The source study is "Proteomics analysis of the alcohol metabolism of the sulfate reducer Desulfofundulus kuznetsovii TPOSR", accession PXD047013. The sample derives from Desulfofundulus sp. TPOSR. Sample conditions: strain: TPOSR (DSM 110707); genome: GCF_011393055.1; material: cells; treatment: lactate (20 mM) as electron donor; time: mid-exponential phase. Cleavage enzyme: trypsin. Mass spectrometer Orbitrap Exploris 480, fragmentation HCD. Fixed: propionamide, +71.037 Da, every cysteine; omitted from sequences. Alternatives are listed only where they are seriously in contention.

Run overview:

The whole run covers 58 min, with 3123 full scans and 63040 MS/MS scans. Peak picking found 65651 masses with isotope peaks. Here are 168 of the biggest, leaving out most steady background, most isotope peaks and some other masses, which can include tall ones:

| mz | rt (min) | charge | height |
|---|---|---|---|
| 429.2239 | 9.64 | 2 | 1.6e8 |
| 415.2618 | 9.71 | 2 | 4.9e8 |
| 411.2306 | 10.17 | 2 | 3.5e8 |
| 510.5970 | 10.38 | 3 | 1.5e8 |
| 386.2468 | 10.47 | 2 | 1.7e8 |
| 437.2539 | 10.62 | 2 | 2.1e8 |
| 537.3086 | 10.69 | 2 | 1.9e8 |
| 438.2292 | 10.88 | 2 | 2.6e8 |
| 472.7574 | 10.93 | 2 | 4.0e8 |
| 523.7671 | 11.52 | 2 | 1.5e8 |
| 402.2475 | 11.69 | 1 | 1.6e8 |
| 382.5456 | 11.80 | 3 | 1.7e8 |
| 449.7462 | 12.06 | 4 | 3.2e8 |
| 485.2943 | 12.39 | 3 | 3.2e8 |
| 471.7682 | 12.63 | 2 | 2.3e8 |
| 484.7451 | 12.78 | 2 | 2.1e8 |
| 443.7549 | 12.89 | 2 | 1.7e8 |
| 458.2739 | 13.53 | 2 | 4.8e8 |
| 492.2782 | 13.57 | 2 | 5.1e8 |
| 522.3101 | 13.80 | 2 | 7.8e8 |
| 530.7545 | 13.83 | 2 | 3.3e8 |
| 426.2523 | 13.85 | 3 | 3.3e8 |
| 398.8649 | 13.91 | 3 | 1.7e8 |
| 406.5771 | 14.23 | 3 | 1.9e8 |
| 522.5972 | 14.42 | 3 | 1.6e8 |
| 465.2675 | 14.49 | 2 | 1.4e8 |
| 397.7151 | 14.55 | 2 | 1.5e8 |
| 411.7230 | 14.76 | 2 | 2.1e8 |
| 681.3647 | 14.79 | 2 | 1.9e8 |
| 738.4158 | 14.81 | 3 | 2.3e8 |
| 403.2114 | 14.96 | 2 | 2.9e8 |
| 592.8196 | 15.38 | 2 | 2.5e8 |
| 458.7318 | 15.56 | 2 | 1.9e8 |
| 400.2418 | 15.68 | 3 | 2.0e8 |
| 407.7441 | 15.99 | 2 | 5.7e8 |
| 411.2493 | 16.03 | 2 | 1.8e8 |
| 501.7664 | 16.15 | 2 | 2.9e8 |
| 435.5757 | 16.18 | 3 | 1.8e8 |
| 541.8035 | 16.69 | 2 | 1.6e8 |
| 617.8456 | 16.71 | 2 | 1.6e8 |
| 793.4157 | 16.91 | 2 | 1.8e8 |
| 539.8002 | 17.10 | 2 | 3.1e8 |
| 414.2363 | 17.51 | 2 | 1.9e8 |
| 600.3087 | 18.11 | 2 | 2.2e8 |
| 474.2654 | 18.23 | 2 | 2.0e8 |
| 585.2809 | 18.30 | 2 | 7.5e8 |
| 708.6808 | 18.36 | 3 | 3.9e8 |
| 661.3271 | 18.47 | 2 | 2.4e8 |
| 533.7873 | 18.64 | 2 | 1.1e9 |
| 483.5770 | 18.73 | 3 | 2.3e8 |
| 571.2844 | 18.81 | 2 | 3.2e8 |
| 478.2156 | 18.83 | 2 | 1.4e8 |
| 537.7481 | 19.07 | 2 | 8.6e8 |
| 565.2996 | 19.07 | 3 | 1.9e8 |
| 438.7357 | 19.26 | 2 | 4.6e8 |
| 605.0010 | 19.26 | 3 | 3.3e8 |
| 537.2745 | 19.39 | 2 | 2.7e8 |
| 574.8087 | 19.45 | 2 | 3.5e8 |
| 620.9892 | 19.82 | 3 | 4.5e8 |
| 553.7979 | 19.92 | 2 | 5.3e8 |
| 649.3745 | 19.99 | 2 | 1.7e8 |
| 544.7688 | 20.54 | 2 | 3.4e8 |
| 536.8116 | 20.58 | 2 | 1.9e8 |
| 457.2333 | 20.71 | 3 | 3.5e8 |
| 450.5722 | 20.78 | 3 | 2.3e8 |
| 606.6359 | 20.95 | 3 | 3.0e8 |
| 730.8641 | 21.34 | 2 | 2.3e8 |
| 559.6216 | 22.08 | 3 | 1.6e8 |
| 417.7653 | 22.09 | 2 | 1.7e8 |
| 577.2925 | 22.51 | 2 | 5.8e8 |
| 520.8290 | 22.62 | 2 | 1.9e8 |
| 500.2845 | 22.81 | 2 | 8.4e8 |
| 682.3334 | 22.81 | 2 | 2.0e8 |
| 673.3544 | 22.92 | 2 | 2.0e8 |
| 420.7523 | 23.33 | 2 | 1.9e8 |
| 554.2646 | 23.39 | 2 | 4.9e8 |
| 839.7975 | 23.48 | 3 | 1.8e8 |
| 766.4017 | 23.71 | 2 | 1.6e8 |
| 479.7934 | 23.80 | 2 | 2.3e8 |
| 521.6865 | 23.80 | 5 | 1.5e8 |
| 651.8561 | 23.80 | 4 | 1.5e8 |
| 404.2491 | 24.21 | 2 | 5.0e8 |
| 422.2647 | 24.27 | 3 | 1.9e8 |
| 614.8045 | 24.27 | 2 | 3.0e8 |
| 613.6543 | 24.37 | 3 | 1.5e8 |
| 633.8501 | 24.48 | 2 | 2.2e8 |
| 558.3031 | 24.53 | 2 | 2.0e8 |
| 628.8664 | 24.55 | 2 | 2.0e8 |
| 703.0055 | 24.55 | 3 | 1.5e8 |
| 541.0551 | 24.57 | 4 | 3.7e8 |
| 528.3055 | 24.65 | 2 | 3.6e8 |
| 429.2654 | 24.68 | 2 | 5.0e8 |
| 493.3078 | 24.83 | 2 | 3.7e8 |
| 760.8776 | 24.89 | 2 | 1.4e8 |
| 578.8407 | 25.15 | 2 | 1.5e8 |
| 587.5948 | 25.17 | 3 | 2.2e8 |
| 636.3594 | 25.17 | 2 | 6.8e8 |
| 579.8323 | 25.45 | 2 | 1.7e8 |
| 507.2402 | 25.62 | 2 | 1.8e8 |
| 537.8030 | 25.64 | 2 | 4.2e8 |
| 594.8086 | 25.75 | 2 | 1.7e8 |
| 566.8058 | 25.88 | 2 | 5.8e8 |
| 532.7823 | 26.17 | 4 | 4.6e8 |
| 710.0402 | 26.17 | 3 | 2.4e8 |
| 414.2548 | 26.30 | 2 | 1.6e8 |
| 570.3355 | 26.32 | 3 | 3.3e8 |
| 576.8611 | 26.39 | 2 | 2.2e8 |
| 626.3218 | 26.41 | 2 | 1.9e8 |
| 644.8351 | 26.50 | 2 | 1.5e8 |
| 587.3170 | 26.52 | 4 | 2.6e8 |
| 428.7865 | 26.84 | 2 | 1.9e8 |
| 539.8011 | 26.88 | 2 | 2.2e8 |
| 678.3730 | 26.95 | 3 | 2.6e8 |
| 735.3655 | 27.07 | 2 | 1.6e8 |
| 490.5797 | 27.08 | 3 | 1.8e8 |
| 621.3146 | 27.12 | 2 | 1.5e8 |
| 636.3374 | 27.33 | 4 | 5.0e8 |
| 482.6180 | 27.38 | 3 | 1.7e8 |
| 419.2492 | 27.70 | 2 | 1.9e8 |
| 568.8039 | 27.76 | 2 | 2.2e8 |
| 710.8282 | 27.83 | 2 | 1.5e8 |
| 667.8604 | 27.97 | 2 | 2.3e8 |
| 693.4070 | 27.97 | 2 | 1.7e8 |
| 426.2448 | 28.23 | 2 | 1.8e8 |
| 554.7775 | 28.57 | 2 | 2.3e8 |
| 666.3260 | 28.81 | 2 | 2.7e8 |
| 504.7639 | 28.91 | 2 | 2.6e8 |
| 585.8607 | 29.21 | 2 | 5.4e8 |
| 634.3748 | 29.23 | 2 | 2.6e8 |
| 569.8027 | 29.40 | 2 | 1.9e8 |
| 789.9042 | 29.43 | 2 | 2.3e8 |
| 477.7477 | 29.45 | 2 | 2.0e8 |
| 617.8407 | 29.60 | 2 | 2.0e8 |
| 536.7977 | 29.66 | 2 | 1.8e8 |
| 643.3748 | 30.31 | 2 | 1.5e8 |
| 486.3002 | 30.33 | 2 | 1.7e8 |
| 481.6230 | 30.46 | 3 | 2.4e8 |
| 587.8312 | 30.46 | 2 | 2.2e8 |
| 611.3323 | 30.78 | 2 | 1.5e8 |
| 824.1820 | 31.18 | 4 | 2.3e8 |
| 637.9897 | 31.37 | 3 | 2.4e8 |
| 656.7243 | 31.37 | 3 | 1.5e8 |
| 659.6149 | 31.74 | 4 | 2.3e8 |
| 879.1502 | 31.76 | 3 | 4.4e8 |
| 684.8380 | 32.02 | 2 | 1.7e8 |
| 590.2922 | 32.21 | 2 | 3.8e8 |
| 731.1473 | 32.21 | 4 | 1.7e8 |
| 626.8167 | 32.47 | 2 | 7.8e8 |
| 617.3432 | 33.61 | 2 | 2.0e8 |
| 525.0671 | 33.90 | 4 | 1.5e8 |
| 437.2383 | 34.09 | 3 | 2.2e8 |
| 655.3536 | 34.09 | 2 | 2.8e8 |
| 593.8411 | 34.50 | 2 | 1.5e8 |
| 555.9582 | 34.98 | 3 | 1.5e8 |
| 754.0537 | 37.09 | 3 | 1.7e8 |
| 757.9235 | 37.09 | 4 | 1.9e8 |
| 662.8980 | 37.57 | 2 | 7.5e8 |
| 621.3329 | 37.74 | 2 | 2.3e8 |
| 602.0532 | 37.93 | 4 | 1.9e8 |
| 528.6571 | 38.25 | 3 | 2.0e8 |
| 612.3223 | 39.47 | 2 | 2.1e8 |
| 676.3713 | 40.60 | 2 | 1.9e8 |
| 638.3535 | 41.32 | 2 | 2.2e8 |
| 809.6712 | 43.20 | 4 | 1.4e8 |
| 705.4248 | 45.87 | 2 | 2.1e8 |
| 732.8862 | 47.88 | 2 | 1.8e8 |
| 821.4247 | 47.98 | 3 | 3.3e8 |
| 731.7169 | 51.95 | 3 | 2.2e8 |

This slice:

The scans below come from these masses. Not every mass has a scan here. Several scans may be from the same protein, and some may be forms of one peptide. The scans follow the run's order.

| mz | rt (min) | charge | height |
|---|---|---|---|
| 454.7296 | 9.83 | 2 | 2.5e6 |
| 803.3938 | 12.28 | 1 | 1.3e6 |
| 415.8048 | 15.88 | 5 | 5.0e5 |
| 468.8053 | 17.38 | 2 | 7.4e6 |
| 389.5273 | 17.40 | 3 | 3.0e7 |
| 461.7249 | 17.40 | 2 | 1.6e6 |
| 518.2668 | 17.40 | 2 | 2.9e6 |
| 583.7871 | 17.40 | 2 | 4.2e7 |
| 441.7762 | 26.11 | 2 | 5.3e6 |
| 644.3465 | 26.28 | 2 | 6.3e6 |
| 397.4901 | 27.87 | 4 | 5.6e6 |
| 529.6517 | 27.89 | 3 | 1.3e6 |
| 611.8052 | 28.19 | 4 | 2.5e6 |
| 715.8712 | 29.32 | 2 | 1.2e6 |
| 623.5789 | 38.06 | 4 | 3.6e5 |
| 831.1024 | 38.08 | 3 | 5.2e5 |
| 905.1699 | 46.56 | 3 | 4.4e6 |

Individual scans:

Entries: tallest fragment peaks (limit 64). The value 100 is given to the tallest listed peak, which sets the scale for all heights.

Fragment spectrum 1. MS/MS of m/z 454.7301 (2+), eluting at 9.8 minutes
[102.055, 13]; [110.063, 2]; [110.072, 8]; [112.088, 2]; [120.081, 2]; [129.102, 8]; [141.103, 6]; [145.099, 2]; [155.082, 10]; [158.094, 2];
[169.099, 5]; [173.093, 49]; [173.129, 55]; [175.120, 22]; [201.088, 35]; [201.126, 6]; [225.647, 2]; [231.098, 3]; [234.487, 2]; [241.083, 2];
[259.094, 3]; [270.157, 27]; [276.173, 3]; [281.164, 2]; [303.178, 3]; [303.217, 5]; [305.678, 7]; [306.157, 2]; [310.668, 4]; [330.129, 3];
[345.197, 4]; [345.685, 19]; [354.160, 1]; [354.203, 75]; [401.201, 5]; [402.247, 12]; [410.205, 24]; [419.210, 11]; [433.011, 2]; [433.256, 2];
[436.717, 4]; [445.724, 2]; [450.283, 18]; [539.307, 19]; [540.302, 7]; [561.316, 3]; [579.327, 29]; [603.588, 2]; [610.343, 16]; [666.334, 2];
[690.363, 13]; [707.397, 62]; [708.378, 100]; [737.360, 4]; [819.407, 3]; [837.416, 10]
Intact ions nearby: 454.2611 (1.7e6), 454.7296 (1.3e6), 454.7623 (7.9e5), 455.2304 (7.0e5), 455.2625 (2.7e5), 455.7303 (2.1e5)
Fragment assignments: y1 +R (175.120), y2 +K (303.217), y3 +F (450.283), y4 +E (579.327), y5 +E (708.378), y6 +E (837.416), y6²⁺ (419.210), b2 +AE (201.088), b3 +E (330.129), y1-NH3 (158.094), y3-NH3 (433.256), y4-H2O (561.316), y4-H2O²⁺ (281.164), y5-H2O (690.363), y5-H2O²⁺ (345.685), y6-H2O (819.407), y6-H2O²⁺ (410.205), a2 (173.093), prec-H2O²⁺ (445.724), internal-EE-CO (231.098), internal-EE-H2O (241.083), internal-EE (259.094), internal-FK (276.173), immonium E (102.055), immonium R-NH3 (112.088), immonium F (120.081)
Top candidate: AEEEFKR
How sure: almost certain
Close rivals: none found

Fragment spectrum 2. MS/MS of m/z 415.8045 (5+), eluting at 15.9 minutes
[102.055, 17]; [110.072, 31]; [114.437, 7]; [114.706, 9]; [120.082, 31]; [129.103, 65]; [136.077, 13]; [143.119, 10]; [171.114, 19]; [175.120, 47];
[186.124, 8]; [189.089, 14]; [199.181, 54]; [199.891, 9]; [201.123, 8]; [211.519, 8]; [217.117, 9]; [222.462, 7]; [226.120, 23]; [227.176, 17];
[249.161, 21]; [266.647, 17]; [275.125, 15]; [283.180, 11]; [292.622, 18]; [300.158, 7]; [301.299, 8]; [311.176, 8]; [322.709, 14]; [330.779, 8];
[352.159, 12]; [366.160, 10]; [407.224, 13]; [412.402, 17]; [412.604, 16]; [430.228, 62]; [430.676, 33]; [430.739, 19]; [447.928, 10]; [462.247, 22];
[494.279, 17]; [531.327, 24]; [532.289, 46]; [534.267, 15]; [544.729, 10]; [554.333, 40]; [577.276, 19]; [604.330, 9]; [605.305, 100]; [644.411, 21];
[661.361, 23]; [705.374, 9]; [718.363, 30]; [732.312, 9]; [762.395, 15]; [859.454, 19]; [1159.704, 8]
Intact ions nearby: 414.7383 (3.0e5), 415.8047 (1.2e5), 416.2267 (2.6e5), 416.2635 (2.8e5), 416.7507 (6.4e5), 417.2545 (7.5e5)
Fragment assignments: y1 +R (175.120), y3 +TW (462.247), y4 +D (577.276), y5 +K (705.374), y6 +G (762.395), y7 +P (859.454), y7²⁺ (430.228), y8²⁺ +K (494.279), b2 +HH (275.125), b5²⁺ +HGD (292.622), b6²⁺ +F (366.160), b7²⁺ +E (430.676), b9²⁺ +ID (544.729), prec-NH3⁵⁺ (412.402), internal-KPG (283.180), immonium E (102.055), immonium H (110.072), immonium F (120.082), prec-NH3⁵⁺ M+1 (412.604)
Top candidate: HHHGDFEIDKPGKDTWR
How sure: almost certain
Close rivals: none found

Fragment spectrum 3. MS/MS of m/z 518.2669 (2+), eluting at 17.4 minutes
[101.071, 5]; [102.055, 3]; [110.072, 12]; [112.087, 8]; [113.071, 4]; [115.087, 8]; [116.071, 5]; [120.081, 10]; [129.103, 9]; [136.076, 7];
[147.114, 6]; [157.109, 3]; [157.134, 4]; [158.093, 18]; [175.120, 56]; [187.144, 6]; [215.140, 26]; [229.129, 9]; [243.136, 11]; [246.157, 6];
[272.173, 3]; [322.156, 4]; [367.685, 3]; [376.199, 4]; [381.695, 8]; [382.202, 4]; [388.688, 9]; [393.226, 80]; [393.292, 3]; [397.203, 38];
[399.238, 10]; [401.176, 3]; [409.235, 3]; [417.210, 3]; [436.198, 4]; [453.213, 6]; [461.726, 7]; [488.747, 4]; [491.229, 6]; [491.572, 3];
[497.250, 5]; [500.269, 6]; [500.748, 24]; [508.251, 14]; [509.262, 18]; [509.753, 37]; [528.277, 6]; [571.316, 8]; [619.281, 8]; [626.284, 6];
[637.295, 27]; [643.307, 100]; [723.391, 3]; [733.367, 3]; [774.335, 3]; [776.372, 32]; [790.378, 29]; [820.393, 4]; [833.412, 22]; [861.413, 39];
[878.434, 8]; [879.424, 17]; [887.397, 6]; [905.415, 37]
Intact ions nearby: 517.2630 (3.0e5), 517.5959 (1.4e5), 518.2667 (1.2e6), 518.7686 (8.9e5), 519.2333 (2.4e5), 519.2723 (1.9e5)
Fragment assignments: y1 +R (175.120), y2 +A (246.157), y3 +F (393.226), y4 +D (508.251), y5 +E (637.295), y6²⁺ +R (397.203), y7²⁺ +E (461.726), b2 +LE (243.136), b3 +R (399.238), b4 +E (528.277), b5 +D (643.307), b5²⁺ (322.156), b6 +F (790.378), b7 +A (861.413), y1-H2O (157.109), y1-NH3 (158.093), y2-NH3 (229.129), y3-NH3 (376.199), y4-NH3 (491.229), y5-H2O (619.281), y6-NH3 (776.372), y6-NH3²⁺ (388.688), y7-NH3 (905.415), y7-NH3²⁺ (453.213), b5-NH3 (626.284), a2 (215.140), prec-H2O²⁺ (509.262), prec-NH3²⁺ (509.753), immonium E (102.055), immonium R-NH3 (112.087), immonium F (120.081)
Top candidate: LEREDFAR
How sure: almost certain
Close rivals: none found

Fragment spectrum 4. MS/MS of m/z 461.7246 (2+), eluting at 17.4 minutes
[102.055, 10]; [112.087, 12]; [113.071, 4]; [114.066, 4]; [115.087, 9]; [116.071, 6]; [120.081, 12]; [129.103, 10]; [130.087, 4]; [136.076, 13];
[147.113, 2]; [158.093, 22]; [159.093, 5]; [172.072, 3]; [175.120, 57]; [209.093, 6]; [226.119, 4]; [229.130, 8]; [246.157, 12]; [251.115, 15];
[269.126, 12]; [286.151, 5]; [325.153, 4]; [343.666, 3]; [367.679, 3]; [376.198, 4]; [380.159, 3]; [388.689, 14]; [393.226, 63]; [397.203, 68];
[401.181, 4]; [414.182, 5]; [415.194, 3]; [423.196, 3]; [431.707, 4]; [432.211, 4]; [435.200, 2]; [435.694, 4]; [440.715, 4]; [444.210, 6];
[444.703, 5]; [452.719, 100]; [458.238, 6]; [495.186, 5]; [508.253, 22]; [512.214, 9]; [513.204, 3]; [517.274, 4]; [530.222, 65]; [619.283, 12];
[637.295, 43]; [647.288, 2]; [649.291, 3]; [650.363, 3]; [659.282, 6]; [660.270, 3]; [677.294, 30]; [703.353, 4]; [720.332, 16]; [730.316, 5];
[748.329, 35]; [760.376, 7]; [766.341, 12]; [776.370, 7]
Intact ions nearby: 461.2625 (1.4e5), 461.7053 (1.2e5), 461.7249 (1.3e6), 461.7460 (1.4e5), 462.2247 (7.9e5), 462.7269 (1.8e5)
Compared with scan 3, this peptide measures about 113.08 Da lighter. The two peak together, so the shorter may have broken off the longer in the ion source. The peaks in common include scan 3's y1, y2, y3, y4, y5 and y6²⁺. Moved by the same mass: scan 3's b3 to 286.151 (b2 here), b4 to 415.194 (b3 here), b5 to 530.222 (b4 here), b6 to 677.294 (b5 here), b7 to 748.329 (b6 here).
Fragment assignments: y1 +R (175.120), y2 +A (246.157), y3 +F (393.226), y4 +D (508.253), y5 +E (637.295), y6²⁺ +R (397.203), b2 +ER (286.151), b3 +E (415.194), b4 +D (530.222), b5 +F (677.294), b6 +A (748.329), y1-NH3 (158.093), y2-NH3 (229.130), y3-NH3 (376.198), y5-H2O (619.283), y6-NH3 (776.370), y6-NH3²⁺ (388.689), b2-NH3 (269.126), b4-H2O (512.214), b5-H2O (659.282), b5-NH3 (660.270), b6-H2O (730.316), a1 (102.055), a6 (720.332), prec-H2O²⁺ (452.719), internal-RED (401.181), immonium R-NH3 (112.087), immonium F (120.081)
Top candidate: EREDFAR
How sure: almost certain
Close rivals: none found

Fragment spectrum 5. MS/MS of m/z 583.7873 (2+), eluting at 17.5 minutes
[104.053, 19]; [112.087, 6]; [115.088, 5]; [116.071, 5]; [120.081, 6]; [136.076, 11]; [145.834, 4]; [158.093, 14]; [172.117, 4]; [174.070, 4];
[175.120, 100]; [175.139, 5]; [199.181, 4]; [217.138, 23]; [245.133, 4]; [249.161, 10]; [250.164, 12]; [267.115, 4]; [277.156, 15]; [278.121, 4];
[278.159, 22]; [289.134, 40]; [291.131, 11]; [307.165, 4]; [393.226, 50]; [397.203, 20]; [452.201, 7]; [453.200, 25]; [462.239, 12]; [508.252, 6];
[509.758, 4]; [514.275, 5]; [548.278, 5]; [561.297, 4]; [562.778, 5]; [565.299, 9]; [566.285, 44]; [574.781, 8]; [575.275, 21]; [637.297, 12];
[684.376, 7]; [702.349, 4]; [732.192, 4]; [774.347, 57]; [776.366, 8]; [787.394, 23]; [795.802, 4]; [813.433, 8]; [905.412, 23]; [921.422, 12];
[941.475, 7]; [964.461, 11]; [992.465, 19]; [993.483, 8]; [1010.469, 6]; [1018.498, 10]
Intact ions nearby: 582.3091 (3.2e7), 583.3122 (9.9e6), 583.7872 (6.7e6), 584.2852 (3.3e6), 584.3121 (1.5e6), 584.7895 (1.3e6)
Against scan 3, the neutral mass is about 131.04 Da heavier. The two peak together, so the shorter may have broken off the longer in the ion source. The peaks in common include that scan's y1, y3, y4, y5 and y6²⁺. Moved by the same mass: that scan's b5 to 774.347 (b6 here), b6 to 921.422 (b7 here).
Fragment assignments: y1 +R (175.120), y3 +FA (393.226), y4 +D (508.252), y5 +E (637.297), y6²⁺ +R (397.203), b2 +ML (245.133), b6 (774.347), b7 +F (921.422), y1-NH3 (158.093), y6-NH3 (776.366), y7-NH3 (905.412), y8-NH3 (1018.498), y8-NH3²⁺ (509.758), a2 (217.138), prec-H2O²⁺ (574.781), prec-NH3²⁺ (575.275), immonium M (104.053), immonium R-NH3 (112.087), immonium F (120.081)
Top candidate: MLEREDFAR
How sure: almost certain
Close rivals: none found

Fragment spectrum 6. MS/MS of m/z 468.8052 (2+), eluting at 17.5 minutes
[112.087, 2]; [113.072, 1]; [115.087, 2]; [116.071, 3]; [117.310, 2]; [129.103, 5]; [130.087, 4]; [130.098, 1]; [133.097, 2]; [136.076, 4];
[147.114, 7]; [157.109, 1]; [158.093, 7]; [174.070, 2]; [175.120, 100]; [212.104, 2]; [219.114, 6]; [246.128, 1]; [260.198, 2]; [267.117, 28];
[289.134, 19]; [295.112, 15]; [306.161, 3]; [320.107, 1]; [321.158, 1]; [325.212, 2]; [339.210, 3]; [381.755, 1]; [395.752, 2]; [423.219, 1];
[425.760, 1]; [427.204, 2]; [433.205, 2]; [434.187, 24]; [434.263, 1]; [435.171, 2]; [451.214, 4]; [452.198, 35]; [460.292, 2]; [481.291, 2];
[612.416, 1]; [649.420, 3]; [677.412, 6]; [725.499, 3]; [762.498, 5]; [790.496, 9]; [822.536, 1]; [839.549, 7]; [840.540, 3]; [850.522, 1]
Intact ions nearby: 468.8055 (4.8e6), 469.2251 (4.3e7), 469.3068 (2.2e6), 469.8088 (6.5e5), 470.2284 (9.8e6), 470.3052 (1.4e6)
Fragment assignments: -
Top candidate: not identified

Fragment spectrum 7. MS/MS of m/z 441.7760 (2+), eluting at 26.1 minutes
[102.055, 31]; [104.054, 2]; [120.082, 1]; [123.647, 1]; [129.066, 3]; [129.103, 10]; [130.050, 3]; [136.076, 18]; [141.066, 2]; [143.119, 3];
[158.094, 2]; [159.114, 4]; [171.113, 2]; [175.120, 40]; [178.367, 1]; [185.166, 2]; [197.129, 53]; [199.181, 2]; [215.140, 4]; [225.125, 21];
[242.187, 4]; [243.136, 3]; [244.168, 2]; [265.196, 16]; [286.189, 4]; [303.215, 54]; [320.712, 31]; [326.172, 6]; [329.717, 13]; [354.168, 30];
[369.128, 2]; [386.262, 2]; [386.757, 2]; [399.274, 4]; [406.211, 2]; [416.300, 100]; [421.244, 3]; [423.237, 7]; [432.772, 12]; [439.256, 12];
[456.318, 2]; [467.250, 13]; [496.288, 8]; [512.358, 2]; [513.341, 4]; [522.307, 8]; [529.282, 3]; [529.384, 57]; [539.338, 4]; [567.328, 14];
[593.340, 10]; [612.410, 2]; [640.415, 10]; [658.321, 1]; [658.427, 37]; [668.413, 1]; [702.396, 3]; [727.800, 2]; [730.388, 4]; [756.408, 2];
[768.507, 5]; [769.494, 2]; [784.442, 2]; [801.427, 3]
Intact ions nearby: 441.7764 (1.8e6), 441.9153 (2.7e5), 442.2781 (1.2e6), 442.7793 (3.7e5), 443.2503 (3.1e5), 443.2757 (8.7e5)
Fragment assignments: y1 +R (175.120), y2 +K (303.215), y3 +I (416.300), y4 +I (529.384), y4²⁺ (265.196), y5 +E (658.427), y5²⁺ (329.717), y6²⁺ +L (386.262), b2 +[Gln->pyro-Glu]-QL (225.125), b3 +E (354.168), b4 +I (467.250), y1-NH3 (158.094), y2-NH3 (286.189), y3-NH3 (399.274), y4-NH3 (512.358), y5-H2O (640.415), y5-H2O²⁺ (320.712), a2 (197.129), a3 (326.172), a4 (439.256), prec-H2O²⁺ (432.772), internal-LE-CO (215.140), internal-IK (242.187), internal-LE (243.136), immonium E (102.055)
Top candidate: [Gln->pyro-Glu]-QLEIIKR
How sure: almost certain
Close rivals: none found

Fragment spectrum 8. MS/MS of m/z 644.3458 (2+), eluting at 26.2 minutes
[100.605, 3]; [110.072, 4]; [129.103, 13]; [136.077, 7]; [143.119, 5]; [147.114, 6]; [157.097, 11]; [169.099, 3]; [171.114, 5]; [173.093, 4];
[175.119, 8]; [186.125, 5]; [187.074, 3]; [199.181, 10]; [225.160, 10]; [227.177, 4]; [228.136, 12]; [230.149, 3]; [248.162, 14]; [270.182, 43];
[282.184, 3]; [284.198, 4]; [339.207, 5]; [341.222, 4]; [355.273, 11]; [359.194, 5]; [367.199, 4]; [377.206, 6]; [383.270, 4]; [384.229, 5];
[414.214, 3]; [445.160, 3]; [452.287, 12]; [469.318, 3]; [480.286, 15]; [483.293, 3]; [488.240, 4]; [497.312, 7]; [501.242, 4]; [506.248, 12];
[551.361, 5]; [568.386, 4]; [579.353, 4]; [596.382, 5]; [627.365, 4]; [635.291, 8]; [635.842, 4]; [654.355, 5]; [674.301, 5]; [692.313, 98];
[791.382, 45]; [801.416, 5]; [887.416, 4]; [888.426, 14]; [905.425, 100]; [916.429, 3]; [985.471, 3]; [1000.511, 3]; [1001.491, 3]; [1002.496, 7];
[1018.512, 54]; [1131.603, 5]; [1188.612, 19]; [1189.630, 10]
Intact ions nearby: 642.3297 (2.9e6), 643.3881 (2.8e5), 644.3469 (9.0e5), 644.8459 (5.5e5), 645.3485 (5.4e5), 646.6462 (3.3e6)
Fragment assignments: y1 +K (147.114), y2 +T (248.162), y3 +E (377.206), y4 +E (506.248), y5 +E (635.291), y6 +G (692.313), y7 +V (791.382), y8 +N (905.425), y9 +L (1018.512), y10 +L (1131.603), y11 +G (1188.612), b2 +VG (157.097), b3 +L (270.182), b4 +L (383.270), b5 +N (497.312), b6 +V (596.382), y2-H2O (230.149), y3-H2O (359.194), y4-H2O (488.240), y6-H2O (674.301), y8-H2O (887.416), y9-H2O (1000.511), y9-NH3 (1001.491), y9-NH3²⁺ (501.242), b5-NH3 (480.286), b6-NH3 (579.353), a2 (129.103), a4 (355.273), a5 (469.318), a6 (568.386), internal-GL-CO (143.119), internal-GL (171.114), internal-GE (187.074), internal-LL-CO (199.181), internal-LL (227.177), internal-LN (228.136), internal-GLL (284.198), internal-LLN (341.222), internal-LNVG (384.229), internal-GEEE (445.160)
Top candidate: VGLLNVGEEETK
How sure: almost certain
Close rivals: none found

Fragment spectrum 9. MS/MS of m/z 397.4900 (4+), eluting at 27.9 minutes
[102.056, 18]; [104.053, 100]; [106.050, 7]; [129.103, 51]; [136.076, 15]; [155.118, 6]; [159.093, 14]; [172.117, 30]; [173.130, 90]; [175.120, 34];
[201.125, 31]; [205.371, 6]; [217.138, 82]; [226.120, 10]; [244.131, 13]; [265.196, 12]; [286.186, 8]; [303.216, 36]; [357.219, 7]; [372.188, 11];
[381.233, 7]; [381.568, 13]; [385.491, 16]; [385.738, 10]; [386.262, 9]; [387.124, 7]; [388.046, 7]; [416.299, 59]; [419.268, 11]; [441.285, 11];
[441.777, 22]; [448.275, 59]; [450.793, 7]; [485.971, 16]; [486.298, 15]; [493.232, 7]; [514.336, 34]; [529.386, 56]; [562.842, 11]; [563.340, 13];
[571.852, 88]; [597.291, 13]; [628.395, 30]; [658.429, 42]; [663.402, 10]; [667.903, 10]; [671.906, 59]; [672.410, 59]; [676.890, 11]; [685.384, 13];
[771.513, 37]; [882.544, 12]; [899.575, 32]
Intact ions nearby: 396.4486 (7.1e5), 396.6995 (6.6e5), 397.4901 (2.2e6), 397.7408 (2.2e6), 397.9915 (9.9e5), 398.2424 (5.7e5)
Against scan 7, this peptide measures about 704.39 Da heavier. Shared peaks include scan 7's y1, y2, y3, y4, y4²⁺, y5 and y6²⁺.
Fragment assignments: y1 +R (175.120), y2 +K (303.216), y3 +I (416.299), y4 +I (529.386), y4²⁺ (265.196), y5 +E (658.429), y6 +L (771.513), y6²⁺ (386.262), y7 +Q (899.575), y8²⁺ +K (514.336), y9²⁺ +D (571.852), y9³⁺ (381.568), y10²⁺ +I (628.395), y10³⁺ (419.268), y11²⁺ +S (671.906), y11³⁺ (448.275), y12³⁺ +L (485.971), y2-NH3 (286.186), y7-NH3 (882.544), y7-H2O²⁺ (441.285), y7-NH3²⁺ (441.777), y9-H2O²⁺ (562.842), y9-NH3²⁺ (563.340), y11-NH3²⁺ (663.402), a2 (217.138), internal-LS-CO (173.130), internal-LS (201.125), internal-DK (244.131), internal-DKQ (372.188), immonium E (102.056), immonium M (104.053), y11²⁺ M+1 (672.410)
Top candidate: MLSIDKQLEIIKR
How sure: almost certain
Close rivals: none found

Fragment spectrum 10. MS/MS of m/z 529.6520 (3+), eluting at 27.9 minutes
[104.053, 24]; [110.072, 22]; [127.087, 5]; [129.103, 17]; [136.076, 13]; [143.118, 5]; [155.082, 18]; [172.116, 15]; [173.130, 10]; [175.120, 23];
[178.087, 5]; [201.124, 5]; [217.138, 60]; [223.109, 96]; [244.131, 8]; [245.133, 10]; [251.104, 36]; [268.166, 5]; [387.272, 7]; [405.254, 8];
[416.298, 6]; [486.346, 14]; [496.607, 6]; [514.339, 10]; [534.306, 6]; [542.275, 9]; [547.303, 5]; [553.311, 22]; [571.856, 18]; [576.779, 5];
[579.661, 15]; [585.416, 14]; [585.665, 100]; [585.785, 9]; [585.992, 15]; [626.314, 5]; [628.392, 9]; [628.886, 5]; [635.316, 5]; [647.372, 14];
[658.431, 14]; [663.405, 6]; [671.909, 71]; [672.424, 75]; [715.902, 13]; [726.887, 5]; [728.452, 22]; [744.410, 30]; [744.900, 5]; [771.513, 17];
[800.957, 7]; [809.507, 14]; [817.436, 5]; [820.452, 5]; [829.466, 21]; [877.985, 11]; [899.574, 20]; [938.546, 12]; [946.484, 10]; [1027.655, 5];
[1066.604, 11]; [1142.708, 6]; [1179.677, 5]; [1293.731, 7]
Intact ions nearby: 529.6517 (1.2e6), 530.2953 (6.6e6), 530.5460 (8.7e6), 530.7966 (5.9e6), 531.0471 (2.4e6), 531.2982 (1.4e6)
Same neutral mass as scan 9, in a different charge state and at about the same time. Recurring here: scan 9's y3, y5, y6, y7, y8²⁺, y9²⁺, y10²⁺ and y11²⁺.
Fragment assignments: y1 +R (175.120), y3 +IK (416.298), y5 +EI (658.431), y6 +L (771.513), y7 +Q (899.574), y8 +K (1027.655), y8²⁺ (514.339), y9 +D (1142.708), y9²⁺ (571.856), y10²⁺ +I (628.392), y11²⁺ +S (671.909), y12²⁺ +L (728.452), b2 +ML (245.133), y11-NH3²⁺ (663.405), b5-H2O (542.275), a2 (217.138), immonium M (104.053)
Top candidate: MLSIDKQLEIIKR
How sure: almost certain
Close rivals: none found

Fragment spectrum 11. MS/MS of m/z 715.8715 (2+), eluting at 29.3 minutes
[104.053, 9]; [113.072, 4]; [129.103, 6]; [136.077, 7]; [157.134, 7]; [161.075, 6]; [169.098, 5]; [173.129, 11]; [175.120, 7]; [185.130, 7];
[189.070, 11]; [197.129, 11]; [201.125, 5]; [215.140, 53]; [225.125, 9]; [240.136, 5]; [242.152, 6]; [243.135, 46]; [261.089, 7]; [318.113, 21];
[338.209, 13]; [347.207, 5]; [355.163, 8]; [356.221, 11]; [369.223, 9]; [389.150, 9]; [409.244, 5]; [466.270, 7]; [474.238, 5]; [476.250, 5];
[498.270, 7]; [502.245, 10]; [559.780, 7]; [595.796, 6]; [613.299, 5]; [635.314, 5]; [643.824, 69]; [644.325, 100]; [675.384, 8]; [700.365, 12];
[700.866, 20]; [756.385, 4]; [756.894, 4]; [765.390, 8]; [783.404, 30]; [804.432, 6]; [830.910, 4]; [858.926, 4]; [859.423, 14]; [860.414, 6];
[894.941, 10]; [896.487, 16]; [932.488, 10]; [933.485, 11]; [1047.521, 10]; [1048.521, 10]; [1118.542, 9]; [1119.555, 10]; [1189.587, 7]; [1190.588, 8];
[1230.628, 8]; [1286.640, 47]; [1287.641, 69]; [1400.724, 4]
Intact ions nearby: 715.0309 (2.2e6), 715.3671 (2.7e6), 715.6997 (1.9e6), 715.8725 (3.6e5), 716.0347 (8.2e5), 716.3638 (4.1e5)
Fragment assignments: y1 +R (175.120), y3 +PP (369.223), y4 +E (498.270), y5 +D (613.299), y7 +GI (783.404), y8 +I (896.487), y11 +GNY (1230.628), b2 +SL (201.125), b9 (933.485), y7-H2O (765.390), b3-H2O (240.136), b4-NH3 (355.163), a2 (173.129), immonium Y (136.077)
Top candidate: SLGNYIGIDEPPR
How sure: almost certain
Close rivals: none found

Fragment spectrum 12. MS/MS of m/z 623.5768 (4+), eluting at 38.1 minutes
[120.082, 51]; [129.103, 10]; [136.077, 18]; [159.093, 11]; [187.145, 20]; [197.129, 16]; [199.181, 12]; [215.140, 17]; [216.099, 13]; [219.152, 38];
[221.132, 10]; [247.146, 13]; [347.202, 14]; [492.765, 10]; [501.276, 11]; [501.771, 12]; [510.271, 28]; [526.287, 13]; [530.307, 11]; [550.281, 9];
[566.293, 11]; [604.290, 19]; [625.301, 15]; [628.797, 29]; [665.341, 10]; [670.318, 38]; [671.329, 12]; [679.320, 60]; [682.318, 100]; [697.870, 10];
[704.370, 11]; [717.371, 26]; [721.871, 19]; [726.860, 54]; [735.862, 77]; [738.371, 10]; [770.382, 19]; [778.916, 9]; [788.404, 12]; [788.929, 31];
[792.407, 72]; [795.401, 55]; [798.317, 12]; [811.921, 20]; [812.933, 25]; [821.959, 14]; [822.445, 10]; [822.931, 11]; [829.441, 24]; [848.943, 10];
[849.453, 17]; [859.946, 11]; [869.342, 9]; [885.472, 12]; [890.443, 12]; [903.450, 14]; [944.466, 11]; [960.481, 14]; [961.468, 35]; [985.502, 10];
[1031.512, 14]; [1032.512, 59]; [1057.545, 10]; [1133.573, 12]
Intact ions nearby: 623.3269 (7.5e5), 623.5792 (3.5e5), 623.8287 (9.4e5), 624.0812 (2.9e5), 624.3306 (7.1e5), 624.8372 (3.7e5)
Fragment assignments: y3 +TAR (347.202), y4 +Y (510.271), y5 +D (625.301), y6 +G (682.318), y7 +L (795.401), y13³⁺ (501.276), b10²⁺ (628.797), b11²⁺ +T (679.320), b12²⁺ +I (735.862), b13²⁺ +I (792.407), b14²⁺ +I (848.943), b14³⁺ (566.293), b11-H2O²⁺ (670.318), b12-H2O²⁺ (726.860), internal-TI-CO (187.145), internal-TI-H2O (197.129), internal-TI (215.140), immonium F (120.082), immonium Y (136.077)
Top candidate: MRQFQELGHETIIILGDYTAR
How sure: almost certain
Close rivals: none found

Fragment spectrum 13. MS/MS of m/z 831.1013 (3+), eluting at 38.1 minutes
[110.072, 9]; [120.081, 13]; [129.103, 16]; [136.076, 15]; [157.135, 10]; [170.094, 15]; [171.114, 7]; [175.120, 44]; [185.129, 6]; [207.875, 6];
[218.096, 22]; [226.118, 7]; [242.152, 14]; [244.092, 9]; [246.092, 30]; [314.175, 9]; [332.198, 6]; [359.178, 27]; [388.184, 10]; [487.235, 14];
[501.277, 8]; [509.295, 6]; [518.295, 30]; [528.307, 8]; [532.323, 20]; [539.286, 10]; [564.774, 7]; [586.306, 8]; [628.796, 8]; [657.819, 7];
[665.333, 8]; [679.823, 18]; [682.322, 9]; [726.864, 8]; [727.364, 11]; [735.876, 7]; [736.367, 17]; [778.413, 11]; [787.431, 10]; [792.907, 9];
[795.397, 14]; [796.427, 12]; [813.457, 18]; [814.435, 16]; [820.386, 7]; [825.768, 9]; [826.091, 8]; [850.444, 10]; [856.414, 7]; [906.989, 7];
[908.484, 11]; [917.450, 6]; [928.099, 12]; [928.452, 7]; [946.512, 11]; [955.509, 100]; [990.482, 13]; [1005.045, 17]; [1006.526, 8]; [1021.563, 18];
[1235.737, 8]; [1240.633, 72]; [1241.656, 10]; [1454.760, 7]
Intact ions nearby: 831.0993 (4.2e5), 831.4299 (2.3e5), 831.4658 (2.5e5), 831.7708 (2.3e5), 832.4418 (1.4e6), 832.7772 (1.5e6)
The same neutral mass as scan 12, in a different charge state and at about the same time. Shared peaks include that scan's b10²⁺, b12²⁺, y6 and y7.
Fragment assignments: y1 +R (175.120), y6 (682.322), y7 +L (795.397), y8 +I (908.484), y9 +I (1021.563), b6 (820.386), b8 +LG (990.482), b10²⁺ +HE (628.796), b12²⁺ +TI (735.876), b8-NH3²⁺ (487.235), b12-H2O²⁺ (726.864), immonium H (110.072), immonium F (120.081), immonium Y (136.076), b12-H2O²⁺ M+1 (727.364)
Top candidate: MRQFQELGHETIIILGDYTAR
How sure: highly likely
Close rivals: none found

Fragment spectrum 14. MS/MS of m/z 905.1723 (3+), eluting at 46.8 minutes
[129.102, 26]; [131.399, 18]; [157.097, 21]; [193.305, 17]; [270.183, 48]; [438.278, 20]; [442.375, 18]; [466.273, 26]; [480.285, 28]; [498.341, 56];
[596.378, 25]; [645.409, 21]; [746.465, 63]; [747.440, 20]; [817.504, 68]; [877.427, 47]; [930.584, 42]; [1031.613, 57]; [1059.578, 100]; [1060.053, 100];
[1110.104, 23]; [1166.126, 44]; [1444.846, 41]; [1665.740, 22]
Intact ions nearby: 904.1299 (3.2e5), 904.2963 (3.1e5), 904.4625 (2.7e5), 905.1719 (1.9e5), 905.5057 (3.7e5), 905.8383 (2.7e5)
Relative to scan 8, the neutral mass is about 1425.82 Da heavier. Recurring here: that scan's b2, b3 and b6.
Fragment assignments: y4 (498.341), y5 +F (645.409), y6 +T (746.465), y7 +A (817.504), y8 +L (930.584), y9 +T (1031.613), y13 (1444.846), y19²⁺ (1059.578), y21²⁺ +NV (1166.126), b2 +VG (157.097), b3 +L (270.183), b6 +LNV (596.378), b5-NH3 (480.285), a2 (129.102)
Top candidate: VGLLNVGEEETKGNELTLATFPLLR
How sure: highly likely
Close rivals: none found

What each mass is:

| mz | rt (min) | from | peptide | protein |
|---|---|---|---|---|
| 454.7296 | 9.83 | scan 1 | AEEEFKR | tyrS |
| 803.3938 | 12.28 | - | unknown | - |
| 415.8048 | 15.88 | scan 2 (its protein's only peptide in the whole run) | HHHGDFEIDKPGKDTWR | Molybdopterin guanine dinucleotide biosynthesis accessory protein MobB (A0A1M6AC92) (rests on one peptide) |
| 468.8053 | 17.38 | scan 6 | unknown | - |
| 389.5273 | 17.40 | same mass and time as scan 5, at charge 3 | MLEREDFAR | tyrS |
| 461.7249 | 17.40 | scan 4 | EREDFAR | tyrS |
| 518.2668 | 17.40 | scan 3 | LEREDFAR | tyrS |
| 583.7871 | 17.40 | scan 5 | MLEREDFAR | tyrS |
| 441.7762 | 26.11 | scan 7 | [Gln->pyro-Glu]-QLEIIKR | tyrS |
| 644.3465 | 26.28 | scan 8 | VGLLNVGEEETK | plsX |
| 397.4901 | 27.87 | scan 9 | MLSIDKQLEIIKR | tyrS |
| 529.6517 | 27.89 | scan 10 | MLSIDKQLEIIKR | tyrS |
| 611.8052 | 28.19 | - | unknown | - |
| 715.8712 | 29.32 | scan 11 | SLGNYIGIDEPPR | tyrS |
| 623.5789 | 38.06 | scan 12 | MRQFQELGHETIIILGDYTAR | tyrS |
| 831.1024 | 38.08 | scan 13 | MRQFQELGHETIIILGDYTAR | tyrS |
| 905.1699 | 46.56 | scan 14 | VGLLNVGEEETKGNELTLATFPLLR | plsX |

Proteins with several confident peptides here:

- Scans 1, 3, 4, 5, 7, 9, 10, 11, 12 and 13: 8 peptides of Tyrosine--tRNA ligase (tyrS, A0A1M6F513, Desulfofundulus thermosubterraneus). These scans cover residues 1-13, 62-82, 150-158, 234-246 and 313-319 of its 408 residues.
- Scans 8 and 14: 2 peptides of Phosphate acyltransferase (plsX, A0A1M6ELE4, Desulfofundulus thermosubterraneus). These scans cover residues 172-196 of its 336 residues.